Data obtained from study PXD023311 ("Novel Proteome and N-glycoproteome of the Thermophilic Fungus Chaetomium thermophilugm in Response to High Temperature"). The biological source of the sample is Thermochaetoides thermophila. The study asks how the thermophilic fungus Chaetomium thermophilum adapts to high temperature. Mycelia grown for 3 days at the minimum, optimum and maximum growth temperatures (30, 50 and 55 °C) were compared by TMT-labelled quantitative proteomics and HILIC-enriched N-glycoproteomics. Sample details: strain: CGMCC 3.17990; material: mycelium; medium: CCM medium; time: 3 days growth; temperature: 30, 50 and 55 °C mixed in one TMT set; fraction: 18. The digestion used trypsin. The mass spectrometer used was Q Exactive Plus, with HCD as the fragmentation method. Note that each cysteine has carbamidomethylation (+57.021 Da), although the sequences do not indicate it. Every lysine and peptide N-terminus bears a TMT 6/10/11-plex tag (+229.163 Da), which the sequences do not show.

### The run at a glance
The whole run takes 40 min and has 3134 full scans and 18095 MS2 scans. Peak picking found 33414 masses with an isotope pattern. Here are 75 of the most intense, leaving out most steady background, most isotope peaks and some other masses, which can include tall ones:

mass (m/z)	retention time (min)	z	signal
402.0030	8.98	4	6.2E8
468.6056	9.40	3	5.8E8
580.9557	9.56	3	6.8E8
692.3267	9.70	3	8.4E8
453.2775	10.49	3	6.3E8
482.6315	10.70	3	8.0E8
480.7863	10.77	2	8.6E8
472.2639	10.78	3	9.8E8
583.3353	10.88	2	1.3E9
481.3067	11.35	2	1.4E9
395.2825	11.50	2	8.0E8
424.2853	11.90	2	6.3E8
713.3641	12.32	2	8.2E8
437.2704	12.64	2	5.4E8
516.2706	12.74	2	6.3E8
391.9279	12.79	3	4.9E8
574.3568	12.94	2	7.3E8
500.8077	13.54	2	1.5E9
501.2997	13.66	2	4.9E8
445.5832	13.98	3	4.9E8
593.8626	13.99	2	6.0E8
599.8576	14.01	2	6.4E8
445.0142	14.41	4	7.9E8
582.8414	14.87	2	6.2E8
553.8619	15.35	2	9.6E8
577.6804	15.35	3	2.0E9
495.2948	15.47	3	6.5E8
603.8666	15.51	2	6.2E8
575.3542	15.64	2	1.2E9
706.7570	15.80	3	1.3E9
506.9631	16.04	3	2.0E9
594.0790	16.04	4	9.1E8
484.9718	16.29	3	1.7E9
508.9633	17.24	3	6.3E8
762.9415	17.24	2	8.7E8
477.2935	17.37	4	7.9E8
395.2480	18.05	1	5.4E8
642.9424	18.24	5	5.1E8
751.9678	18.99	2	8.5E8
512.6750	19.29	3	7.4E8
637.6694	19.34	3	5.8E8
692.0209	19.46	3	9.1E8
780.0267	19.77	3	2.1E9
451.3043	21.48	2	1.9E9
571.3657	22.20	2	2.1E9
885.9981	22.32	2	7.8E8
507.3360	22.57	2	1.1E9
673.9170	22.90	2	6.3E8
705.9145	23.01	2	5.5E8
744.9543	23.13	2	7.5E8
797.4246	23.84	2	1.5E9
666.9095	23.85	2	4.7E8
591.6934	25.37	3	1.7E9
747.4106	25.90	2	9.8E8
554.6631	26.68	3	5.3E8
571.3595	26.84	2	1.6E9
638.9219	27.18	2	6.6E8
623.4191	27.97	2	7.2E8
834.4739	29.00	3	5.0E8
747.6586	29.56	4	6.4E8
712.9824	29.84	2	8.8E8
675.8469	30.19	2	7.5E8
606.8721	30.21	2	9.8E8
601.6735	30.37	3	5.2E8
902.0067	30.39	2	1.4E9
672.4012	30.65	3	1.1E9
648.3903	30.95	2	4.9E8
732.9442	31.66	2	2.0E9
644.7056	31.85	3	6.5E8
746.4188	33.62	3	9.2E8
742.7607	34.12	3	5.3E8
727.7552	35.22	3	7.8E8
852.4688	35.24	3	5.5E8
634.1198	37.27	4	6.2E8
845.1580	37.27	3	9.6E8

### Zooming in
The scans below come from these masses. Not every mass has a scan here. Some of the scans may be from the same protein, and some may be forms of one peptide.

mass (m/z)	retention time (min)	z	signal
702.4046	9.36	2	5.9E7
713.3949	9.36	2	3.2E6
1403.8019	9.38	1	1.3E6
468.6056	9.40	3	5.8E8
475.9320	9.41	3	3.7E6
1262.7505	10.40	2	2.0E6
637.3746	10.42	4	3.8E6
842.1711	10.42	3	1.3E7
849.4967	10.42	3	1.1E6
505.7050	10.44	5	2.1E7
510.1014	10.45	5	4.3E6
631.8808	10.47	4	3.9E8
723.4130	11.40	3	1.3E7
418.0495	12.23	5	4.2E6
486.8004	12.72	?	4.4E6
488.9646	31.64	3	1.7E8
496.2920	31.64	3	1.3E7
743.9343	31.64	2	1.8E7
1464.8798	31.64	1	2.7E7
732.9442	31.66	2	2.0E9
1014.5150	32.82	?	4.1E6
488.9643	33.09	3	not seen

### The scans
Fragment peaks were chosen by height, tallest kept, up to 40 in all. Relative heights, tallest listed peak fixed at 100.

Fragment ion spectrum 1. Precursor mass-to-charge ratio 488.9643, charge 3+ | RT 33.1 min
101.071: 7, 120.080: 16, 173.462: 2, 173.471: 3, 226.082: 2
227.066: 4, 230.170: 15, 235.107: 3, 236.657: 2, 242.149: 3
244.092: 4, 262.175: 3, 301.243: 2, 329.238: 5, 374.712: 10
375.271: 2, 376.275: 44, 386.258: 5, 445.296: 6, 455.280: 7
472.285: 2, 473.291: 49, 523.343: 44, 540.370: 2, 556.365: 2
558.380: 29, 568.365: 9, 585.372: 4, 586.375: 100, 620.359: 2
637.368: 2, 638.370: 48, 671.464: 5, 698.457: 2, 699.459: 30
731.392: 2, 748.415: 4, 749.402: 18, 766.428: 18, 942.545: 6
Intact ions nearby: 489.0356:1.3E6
Proposed peptide: VGSLLQDFK (high, 99%)
Fragment ions: {"b(4)": 586.375, "b(3)": 473.291, "y(3)": 638.370, "y(2)": 523.343, "y(1)": 376.275, "b(5)": 699.459, "a(4)": 558.380, "y(4)": 766.428, "y(4)-NH3": 749.402, "immonium F": 120.080, "tag ion": 230.170, "y(4)-H2O^2+": 374.712, "b(4)-H2O": 568.365, "immonium Q": 101.071, "b(3)-H2O": 455.280, "b(7)": 942.545, "a(3)": 445.296, "a(5)": 671.464, "b(2)": 386.258, "b(1)": 329.238, "QD internal": 244.092, "y(4)-H2O": 748.415, "LQ internal": 242.149, "y(2)^2+": 262.175, "y(3)-H2O": 620.359, "a(1)": 301.243}

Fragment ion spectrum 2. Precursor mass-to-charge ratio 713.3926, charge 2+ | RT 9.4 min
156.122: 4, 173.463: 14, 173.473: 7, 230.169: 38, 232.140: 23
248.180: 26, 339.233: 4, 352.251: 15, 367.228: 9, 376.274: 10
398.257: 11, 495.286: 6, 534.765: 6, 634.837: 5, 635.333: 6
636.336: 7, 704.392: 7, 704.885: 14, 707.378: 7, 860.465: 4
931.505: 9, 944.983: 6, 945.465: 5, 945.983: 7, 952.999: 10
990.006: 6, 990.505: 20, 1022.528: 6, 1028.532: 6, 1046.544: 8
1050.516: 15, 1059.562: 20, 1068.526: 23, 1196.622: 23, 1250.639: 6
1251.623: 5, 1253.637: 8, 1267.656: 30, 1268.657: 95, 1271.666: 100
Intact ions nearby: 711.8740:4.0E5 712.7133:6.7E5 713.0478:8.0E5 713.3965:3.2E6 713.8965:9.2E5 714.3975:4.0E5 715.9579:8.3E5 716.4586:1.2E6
Proposed peptide: HQAYVAEK and a sodium ion in place of a proton (+21.982 Da), position not fixed by the fragments (low, 55%)
Fragment ions: {"tag ion": 230.169, "y(7)": 1059.562, "b(7)": 1050.516, "p-NH3^2+": 704.885, "y(1)": 376.274, "y(6)": 931.505, "b(1)": 367.228, "p-H2O^2+": 704.392, "b(2)": 495.286, "a(7)": 1022.528, "a(1)": 339.233, "y(5)": 860.465}

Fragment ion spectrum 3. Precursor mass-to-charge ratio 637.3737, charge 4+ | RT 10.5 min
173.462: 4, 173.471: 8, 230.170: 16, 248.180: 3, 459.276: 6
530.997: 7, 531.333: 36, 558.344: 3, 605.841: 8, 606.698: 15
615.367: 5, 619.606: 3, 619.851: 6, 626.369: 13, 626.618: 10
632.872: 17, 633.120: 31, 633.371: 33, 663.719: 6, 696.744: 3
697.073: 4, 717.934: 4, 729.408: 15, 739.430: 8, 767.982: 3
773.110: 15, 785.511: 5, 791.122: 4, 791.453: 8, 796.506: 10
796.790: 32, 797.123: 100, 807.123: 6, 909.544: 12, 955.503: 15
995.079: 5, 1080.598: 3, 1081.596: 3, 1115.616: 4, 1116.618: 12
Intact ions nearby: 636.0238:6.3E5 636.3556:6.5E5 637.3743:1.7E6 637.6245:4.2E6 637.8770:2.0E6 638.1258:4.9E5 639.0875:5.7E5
Proposed peptide: unknown

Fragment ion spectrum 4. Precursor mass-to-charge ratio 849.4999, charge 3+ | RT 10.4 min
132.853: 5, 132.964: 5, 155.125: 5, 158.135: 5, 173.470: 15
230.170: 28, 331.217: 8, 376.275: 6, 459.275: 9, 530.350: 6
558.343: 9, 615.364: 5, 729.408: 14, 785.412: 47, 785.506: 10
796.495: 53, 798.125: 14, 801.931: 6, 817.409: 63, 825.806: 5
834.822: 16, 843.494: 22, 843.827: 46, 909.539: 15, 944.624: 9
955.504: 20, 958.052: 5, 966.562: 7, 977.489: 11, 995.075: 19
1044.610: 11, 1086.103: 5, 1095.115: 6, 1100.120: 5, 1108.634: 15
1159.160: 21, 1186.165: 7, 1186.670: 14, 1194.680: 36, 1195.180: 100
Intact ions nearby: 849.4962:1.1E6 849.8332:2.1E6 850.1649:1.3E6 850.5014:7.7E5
Proposed peptide: TQVGNPEGPNKPNKK + a sodium ion in place of a proton (+21.982 Da) (site open) (fairly high, 90%)
Fragment ions: {"p-NH3^3+": 843.827, "tag ion": 230.170, "p-H2O^3+": 843.494, "y(12)^2+": 995.075, "y(10)^2+": 909.539, "y(14)^2+": 1108.634, "b(5)": 729.408, "y(13)^2+": 1044.610, "b(7)": 977.489, "y(8)^2+": 785.506, "b(2)": 459.275, "b(3)": 558.343, "y(4)": 944.624, "b(1)": 331.217, "y(11)^2+": 966.562, "b(11)^2+": 801.931, "y(1)": 376.275, "a(3)": 530.350, "b(4)": 615.364, "b(14)^2+": 1086.103, "y(11)-NH3^2+": 958.052, "y(14)-NH3^2+": 1100.120}

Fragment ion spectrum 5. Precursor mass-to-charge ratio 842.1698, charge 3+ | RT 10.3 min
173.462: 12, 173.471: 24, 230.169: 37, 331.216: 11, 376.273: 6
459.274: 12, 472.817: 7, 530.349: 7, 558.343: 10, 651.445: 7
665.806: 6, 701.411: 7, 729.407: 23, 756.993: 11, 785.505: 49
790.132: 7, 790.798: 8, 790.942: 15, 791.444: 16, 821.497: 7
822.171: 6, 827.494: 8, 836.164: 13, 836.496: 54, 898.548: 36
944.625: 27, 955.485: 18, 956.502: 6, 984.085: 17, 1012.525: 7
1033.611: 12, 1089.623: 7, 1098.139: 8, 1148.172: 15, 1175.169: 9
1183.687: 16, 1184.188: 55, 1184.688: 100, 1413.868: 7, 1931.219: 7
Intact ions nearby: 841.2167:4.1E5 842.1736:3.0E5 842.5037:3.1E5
Compared with scan 4, this peptide measures about 21.99 Da lighter. The peaks in common include scan 4's b(1), b(2), b(3), b(5), y(1), y(4) and y(8)^2+. Moved by the same mass, divided by the ion's charge: scan 4's b(11)^2+ to 790.942, y(10)^2+ to 898.548, y(12)^2+ to 984.085, y(13)^2+ to 1033.611.
Proposed peptide: TQVGNPEGPNKPNKK (high, 99%)
Fragment ions: {"p-NH3^3+": 836.496, "y(8)^2+": 785.505, "tag ion": 230.169, "y(10)^2+": 898.548, "y(4)": 944.625, "b(5)": 729.407, "y(12)^2+": 984.085, "b(11)^2+ M+1": 791.444, "b(11)^2+": 790.942, "p-H2O^3+": 836.164, "y(13)^2+": 1033.611, "b(2)": 459.274, "b(1)": 331.216, "y(7)^2+": 756.993, "b(3)": 558.343, "a(3)": 530.349, "y(4)^2+": 472.817, "a(5)": 701.411, "b(8)": 1012.525, "y(5)^2+": 651.445, "y(1)": 376.273}

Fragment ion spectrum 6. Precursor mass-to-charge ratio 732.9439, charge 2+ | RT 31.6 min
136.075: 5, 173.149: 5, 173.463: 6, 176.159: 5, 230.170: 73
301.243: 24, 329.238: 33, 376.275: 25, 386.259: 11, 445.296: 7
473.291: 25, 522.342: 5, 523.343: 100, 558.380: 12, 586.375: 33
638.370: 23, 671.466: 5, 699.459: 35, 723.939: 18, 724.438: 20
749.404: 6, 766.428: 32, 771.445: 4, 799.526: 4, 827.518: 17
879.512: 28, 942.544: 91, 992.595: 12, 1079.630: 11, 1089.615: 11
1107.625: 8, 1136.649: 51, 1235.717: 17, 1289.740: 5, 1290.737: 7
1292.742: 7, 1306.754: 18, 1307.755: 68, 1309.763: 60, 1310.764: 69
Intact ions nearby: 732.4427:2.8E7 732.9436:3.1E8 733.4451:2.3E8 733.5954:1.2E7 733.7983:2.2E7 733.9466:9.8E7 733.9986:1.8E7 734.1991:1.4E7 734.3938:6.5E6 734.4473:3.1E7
The same neutral mass as scan 1, in a different charge state, but 2 min earlier. The peaks in common include scan 1's b(3), b(4), b(5), b(7), y(1), y(2), y(3) and y(4).
Proposed peptide: VGSLLQDFK (high, 99%)
Fragment ions: {"y(2)": 523.343, "b(7)": 942.544, "tag ion": 230.170, "y(8)": 1136.649, "b(5)": 699.459, "b(1)": 329.238, "b(4)": 586.375, "y(4)": 766.428, "y(5)": 879.512, "y(1)": 376.275, "b(3)": 473.291, "a(1)": 301.243, "y(3)": 638.370, "p-H2O^2+ M+1": 724.438, "p-H2O^2+": 723.939, "b(6)": 827.518, "a(4)": 558.380, "y(6)": 992.595, "b(2)": 386.259, "y(7)": 1079.630, "b(8)": 1089.615, "a(3)": 445.296, "y(4)-NH3": 749.404, "a(5)": 671.466, "a(6)": 799.526}

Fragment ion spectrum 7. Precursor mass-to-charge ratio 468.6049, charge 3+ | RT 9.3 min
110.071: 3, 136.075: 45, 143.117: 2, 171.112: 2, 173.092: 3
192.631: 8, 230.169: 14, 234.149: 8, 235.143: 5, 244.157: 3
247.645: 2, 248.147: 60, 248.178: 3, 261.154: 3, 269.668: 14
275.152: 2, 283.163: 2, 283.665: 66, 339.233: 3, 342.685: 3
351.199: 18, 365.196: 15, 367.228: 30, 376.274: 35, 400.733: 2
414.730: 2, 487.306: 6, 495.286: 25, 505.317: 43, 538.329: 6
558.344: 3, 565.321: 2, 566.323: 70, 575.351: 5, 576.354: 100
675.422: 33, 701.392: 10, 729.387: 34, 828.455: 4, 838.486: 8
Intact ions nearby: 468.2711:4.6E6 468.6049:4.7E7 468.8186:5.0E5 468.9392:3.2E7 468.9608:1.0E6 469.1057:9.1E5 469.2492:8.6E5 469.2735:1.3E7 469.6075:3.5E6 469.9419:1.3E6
Proposed peptide: HQAYVAEK (high, 99%)
Fragment ions: {"y(3)": 576.354, "b(3)": 566.323, "b(3)^2+": 283.665, "b(2)^2+": 248.147, "immonium Y": 136.075, "y(2)": 505.317, "y(1)": 376.274, "b(4)": 729.387, "y(4)": 675.422, "b(1)": 367.228, "b(2)": 495.286, "b(4)^2+": 365.196, "tag ion": 230.169, "a(4)": 701.392, "y(5)": 838.486, "a(3)": 538.329, "y(2)-H2O": 487.306, "b(5)": 828.455, "y(3)-H2O": 558.344, "a(1)": 339.233, "y(2)-H2O^2+": 244.157, "immonium H": 110.071, "b(3)-NH3^2+": 275.152, "VA internal": 171.112, "b(5)^2+": 414.730, "VA-CO internal": 143.117}

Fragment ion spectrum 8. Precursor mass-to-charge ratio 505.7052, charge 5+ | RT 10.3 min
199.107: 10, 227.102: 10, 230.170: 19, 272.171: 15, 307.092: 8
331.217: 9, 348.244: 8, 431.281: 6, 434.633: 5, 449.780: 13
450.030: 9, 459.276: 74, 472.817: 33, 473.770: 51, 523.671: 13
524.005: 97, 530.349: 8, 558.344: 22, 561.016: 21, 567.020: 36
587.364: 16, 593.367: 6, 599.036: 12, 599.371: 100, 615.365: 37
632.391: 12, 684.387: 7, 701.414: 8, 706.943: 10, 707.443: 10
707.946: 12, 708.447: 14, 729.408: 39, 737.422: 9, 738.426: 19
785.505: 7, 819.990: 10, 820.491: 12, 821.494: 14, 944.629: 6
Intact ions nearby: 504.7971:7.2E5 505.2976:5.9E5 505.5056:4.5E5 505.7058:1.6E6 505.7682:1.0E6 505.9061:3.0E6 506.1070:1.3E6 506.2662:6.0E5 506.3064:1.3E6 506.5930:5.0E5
Same neutral mass as scan 5, at another charge and at about the same time. Shared peaks include scan 5's b(1), b(2), b(3), b(5), y(4), y(4)^2+ and y(8)^2+.
Proposed peptide: TQVGNPEGPNKPNKK (high, 99%)
Fragment ions: {"y(10)^3+": 599.371, "y(8)^3+": 524.005, "b(2)": 459.276, "b(5)": 729.408, "b(4)": 615.365, "y(9)^3+": 567.020, "y(4)^2+": 472.817, "b(3)": 558.344, "tag ion": 230.170, "PE internal": 227.102, "PE-CO internal": 199.107, "b(1)": 331.217, "a(5)": 701.414, "a(3)": 530.349, "y(8)^2+": 785.505, "y(4)": 944.629, "a(2)": 431.281, "y(5)^3+": 434.633}

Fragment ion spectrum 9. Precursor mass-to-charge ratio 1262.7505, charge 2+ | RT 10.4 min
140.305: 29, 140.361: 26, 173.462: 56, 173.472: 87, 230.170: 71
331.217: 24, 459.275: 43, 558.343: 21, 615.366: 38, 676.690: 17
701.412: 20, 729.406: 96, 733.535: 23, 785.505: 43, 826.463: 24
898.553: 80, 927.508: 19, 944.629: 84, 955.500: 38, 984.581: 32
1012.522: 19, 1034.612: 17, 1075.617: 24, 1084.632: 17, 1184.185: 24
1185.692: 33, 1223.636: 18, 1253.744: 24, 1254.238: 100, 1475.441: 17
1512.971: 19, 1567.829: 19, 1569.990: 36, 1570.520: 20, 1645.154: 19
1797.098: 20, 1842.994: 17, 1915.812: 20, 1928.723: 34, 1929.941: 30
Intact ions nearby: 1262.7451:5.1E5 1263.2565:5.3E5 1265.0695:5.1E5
The same neutral mass as scan 5, in a different charge state and at about the same time. Recurring here: that scan's b(1), b(2), b(3), b(5), b(8), y(4), y(8)^2+ and y(10)^2+.
Proposed peptide: TQVGNPEGPNKPNKK (high, 99%)
Fragment ions: {"p-NH3^2+": 1254.238, "b(5)": 729.406, "y(4)": 944.629, "y(10)^2+": 898.553, "tag ion": 230.170, "y(8)^2+": 785.505, "b(2)": 459.275, "b(4)": 615.366, "b(7)": 955.500, "y(8)": 1569.990, "b(1)": 331.217, "b(6)": 826.463, "p-H2O^2+": 1253.744, "y(2)": 733.535, "b(3)": 558.343, "a(5)": 701.412, "y(7)": 1512.971, "a(7)": 927.508, "b(8)": 1012.522, "b(10)": 1223.636}

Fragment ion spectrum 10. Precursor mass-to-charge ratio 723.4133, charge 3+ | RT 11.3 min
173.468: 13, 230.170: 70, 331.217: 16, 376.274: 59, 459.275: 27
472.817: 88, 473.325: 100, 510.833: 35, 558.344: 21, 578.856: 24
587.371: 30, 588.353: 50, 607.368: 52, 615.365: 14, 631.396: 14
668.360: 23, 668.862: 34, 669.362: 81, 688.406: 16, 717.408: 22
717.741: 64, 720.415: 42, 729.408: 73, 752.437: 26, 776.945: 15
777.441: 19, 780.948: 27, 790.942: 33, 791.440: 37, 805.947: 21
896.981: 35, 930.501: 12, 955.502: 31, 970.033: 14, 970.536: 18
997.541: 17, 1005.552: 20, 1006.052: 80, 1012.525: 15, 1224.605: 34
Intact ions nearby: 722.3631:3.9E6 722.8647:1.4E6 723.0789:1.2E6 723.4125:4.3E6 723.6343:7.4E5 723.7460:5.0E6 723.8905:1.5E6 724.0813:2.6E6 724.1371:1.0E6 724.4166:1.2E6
Relative to scan 9, the neutral mass is about 356.27 Da lighter. Recurring here: that scan's b(1), b(2), b(3), b(4), b(5), b(7) and b(8). Moved by the same mass, divided by the ion's charge: scan 9's y(8)^2+ to 607.368 (y(7)^2+ here), y(10)^2+ to 720.415 (y(9)^2+ here).
Proposed peptide: TQVGNPEGPN[+0.9840]KPNK (medium, 65%); alternatively TQVGNPEGPNKPN[+0.9840]K (very low, 30%)
The fragments leave the site open.
Fragment ions under the best match: {"y(4)^2+": 472.817, "b(5)": 729.408, "tag ion": 230.170, "p-NH3^3+": 717.741, "y(1)": 376.274, "y(7)^2+": 607.368, "y(9)^2+": 720.415, "b(11)^2+": 791.440, "b(13)^2+": 896.981, "b(10)": 1224.605, "b(7)": 955.502, "y(3)": 587.371, "b(2)": 459.275, "y(6)^2+": 578.856, "p-H2O^3+": 717.408, "y(11)^2+": 805.947, "b(3)": 558.344, "y(10)^2+": 777.441, "b(1)": 331.217, "b(8)": 1012.525, "b(4)": 615.365}

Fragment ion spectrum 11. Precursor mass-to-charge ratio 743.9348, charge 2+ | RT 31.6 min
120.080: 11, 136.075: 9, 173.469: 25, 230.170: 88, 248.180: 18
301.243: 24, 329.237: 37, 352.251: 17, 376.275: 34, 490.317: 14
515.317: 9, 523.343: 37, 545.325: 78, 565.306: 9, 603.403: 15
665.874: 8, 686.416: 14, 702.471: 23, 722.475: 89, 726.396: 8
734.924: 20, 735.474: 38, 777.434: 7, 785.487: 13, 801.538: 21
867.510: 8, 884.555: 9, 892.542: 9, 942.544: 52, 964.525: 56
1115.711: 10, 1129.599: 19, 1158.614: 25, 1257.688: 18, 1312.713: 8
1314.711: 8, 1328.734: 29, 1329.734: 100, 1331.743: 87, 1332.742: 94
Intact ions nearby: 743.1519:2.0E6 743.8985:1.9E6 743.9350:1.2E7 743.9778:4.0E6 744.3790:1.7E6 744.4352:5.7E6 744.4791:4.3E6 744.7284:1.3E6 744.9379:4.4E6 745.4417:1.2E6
Proposed peptide: VGSLLQDFK + a sodium ion in place of a proton (+21.982 Da) (site open) (low, 40%)
Fragment ions: {"tag ion": 230.170, "b(7)": 964.525, "y(2)": 523.343, "b(1)": 329.237, "y(1)": 376.275, "a(1)": 301.243, "p-H2O^2+": 734.924, "immonium F": 120.080}

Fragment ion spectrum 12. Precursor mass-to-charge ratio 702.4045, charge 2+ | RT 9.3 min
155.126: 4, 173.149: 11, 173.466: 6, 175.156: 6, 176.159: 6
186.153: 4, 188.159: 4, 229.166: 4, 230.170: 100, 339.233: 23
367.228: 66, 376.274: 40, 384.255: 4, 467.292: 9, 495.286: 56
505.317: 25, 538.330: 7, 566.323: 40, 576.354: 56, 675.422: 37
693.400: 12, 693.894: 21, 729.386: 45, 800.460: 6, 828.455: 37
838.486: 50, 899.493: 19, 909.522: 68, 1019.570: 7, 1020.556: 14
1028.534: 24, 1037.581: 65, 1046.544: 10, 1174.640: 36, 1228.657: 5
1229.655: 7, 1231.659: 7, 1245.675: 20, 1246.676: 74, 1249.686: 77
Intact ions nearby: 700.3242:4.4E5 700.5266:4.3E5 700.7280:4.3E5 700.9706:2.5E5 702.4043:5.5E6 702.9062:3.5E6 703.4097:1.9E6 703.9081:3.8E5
The same neutral mass as scan 7, in a different charge state and at about the same time. Shared peaks include that scan's b(3), b(4), b(5), y(1), y(2), y(3), y(4) and y(5).
Proposed peptide: HQAYVAEK (high, 99%)
Fragment ions: {"tag ion": 230.170, "y(6)": 909.522, "b(1)": 367.228, "y(7)": 1037.581, "b(2)": 495.286, "y(3)": 576.354, "y(5)": 838.486, "b(4)": 729.386, "y(1)": 376.274, "b(3)": 566.323, "y(4)": 675.422, "b(5)": 828.455, "y(2)": 505.317, "b(7)": 1028.534, "a(1)": 339.233, "p-NH3^2+": 693.894, "b(6)": 899.493, "y(7)-NH3": 1020.556, "p-H2O^2+": 693.400, "a(2)": 467.292, "y(7)-H2O": 1019.570, "a(3)": 538.330, "a(5)": 800.460}

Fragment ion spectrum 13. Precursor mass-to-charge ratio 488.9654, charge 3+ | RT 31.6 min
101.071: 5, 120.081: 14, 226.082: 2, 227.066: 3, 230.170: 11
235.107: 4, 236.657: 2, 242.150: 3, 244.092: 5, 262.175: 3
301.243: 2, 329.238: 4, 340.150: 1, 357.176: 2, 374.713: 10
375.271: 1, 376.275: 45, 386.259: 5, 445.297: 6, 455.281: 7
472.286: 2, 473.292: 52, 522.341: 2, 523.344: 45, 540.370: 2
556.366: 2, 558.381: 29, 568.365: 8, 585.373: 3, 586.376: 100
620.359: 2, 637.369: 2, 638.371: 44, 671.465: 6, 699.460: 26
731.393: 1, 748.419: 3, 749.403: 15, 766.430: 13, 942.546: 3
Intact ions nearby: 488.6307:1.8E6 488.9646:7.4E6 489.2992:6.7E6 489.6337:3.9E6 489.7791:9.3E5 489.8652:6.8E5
The same neutral mass as scan 6, at another charge and at about the same time. The peaks in common include that scan's b(3), b(4), b(5), b(7), y(1), y(2), y(3) and y(4).
Proposed peptide: VGSLLQDFK (high, 99%)
Fragment ions: {"b(4)": 586.376, "b(3)": 473.292, "y(2)": 523.344, "y(1)": 376.275, "y(3)": 638.371, "a(4)": 558.381, "b(5)": 699.460, "y(4)-NH3": 749.403, "immonium F": 120.081, "y(4)": 766.430, "tag ion": 230.170, "y(4)-H2O^2+": 374.713, "b(4)-H2O": 568.365, "b(3)-H2O": 455.281, "a(3)": 445.297, "a(5)": 671.465, "QD internal": 244.092, "immonium Q": 101.071, "b(2)": 386.259, "b(1)": 329.238, "y(2)^2+": 262.175, "b(7)": 942.546, "y(4)-H2O": 748.419, "LQ internal": 242.150, "y(3)-H2O": 620.359, "a(1)": 301.243, "LQD internal": 357.176}

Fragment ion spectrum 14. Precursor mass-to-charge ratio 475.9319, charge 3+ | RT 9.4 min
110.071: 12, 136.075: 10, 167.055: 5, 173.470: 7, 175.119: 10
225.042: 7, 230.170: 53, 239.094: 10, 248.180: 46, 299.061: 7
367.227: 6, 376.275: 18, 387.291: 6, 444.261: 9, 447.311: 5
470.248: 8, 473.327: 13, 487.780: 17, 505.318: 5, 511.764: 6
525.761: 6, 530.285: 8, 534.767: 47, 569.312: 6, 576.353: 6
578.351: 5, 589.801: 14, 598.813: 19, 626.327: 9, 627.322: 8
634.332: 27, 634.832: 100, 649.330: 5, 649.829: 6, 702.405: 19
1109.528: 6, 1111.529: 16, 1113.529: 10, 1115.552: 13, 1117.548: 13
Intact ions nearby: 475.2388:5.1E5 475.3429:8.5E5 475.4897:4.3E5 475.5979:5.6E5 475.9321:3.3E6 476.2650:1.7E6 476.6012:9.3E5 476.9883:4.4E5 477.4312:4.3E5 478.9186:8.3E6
Proposed peptide: no confident match

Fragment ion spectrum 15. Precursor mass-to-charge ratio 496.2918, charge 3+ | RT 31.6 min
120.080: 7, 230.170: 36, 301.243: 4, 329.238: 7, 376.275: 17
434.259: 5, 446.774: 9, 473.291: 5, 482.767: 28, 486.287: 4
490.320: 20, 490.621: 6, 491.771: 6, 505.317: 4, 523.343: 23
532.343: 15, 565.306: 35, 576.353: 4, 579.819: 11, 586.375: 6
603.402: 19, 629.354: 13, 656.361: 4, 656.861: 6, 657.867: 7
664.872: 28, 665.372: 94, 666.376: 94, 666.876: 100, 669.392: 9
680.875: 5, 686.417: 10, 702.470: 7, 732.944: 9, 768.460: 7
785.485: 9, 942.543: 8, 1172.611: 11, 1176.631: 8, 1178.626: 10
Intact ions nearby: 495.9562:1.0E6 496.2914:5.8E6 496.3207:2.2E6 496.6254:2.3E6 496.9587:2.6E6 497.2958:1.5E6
Proposed peptide: VGSLLQDFK with a sodium ion in place of a proton (+21.982 Da) (unlocalised) (low, 40%)
Fragment ions: {"tag ion": 230.170, "y(2)": 523.343, "y(1)": 376.275, "y(8)^2+": 579.819, "b(1)": 329.238, "immonium F": 120.080, "b(4)": 586.375, "p-NH3^3+": 490.621, "b(3)": 473.291, "a(1)": 301.243}

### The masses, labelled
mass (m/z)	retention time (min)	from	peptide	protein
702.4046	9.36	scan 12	HQAYVAEK	Fructose-bisphosphate aldolase (G0SD09)
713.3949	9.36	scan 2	HQAYVAEK with a sodium ion in place of a proton (+21.982 Da); the site is not settled (uncertain)	Fructose-bisphosphate aldolase (G0SD09), if the peptide is right
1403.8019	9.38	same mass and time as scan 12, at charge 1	HQAYVAEK	Fructose-bisphosphate aldolase (G0SD09)
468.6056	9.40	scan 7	HQAYVAEK	Fructose-bisphosphate aldolase (G0SD09)
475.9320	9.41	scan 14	unassigned	-
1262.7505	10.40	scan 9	TQVGNPEGPNKPNKK	Fructose-bisphosphate aldolase (G0SD09)
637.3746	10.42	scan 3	unassigned	-
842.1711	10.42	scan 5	TQVGNPEGPNKPNKK	Fructose-bisphosphate aldolase (G0SD09)
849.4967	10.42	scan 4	TQVGNPEGPNKPNKK with a sodium ion in place of a proton (+21.982 Da); the site is not settled	Fructose-bisphosphate aldolase (G0SD09)
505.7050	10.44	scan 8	TQVGNPEGPNKPNKK	Fructose-bisphosphate aldolase (G0SD09)
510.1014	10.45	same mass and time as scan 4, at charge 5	TQVGNPEGPNKPNKK plus a sodium ion in place of a proton (+21.982 Da), site not determined	Fructose-bisphosphate aldolase (G0SD09)
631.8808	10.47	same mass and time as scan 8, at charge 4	TQVGNPEGPNKPNKK	Fructose-bisphosphate aldolase (G0SD09)
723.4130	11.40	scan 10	TQVGNPEGPN[+0.9840]KPNK (site uncertain)	Fructose-bisphosphate aldolase (G0SD09)
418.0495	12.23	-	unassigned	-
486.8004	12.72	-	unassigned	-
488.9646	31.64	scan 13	VGSLLQDFK	Fructose-bisphosphate aldolase (G0SD09)
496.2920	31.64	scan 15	VGSLLQDFK + a sodium ion in place of a proton (+21.982 Da) (site open) (only a guess)	Fructose-bisphosphate aldolase (G0SD09), if the peptide is right
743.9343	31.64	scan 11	VGSLLQDFK, carrying a sodium ion in place of a proton (+21.982 Da) at an undetermined site (only a guess)	Fructose-bisphosphate aldolase (G0SD09), if the peptide is right
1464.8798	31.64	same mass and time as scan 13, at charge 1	VGSLLQDFK	Fructose-bisphosphate aldolase (G0SD09)
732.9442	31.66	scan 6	VGSLLQDFK	Fructose-bisphosphate aldolase (G0SD09)
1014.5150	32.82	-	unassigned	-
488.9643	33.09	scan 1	VGSLLQDFK	Fructose-bisphosphate aldolase (G0SD09)

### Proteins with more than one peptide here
- Scans 1, 4, 5, 6, 7, 8, 9, 10, 12 and 13: 4 peptides of Fructose-bisphosphate aldolase (CTHT_0050360, G0SD09, Chaetomium thermophilum). These scans cover residues 227-234, 291-305 and 324-332 of its 337 residues. Scans 2, 11 and 15 may belong here too.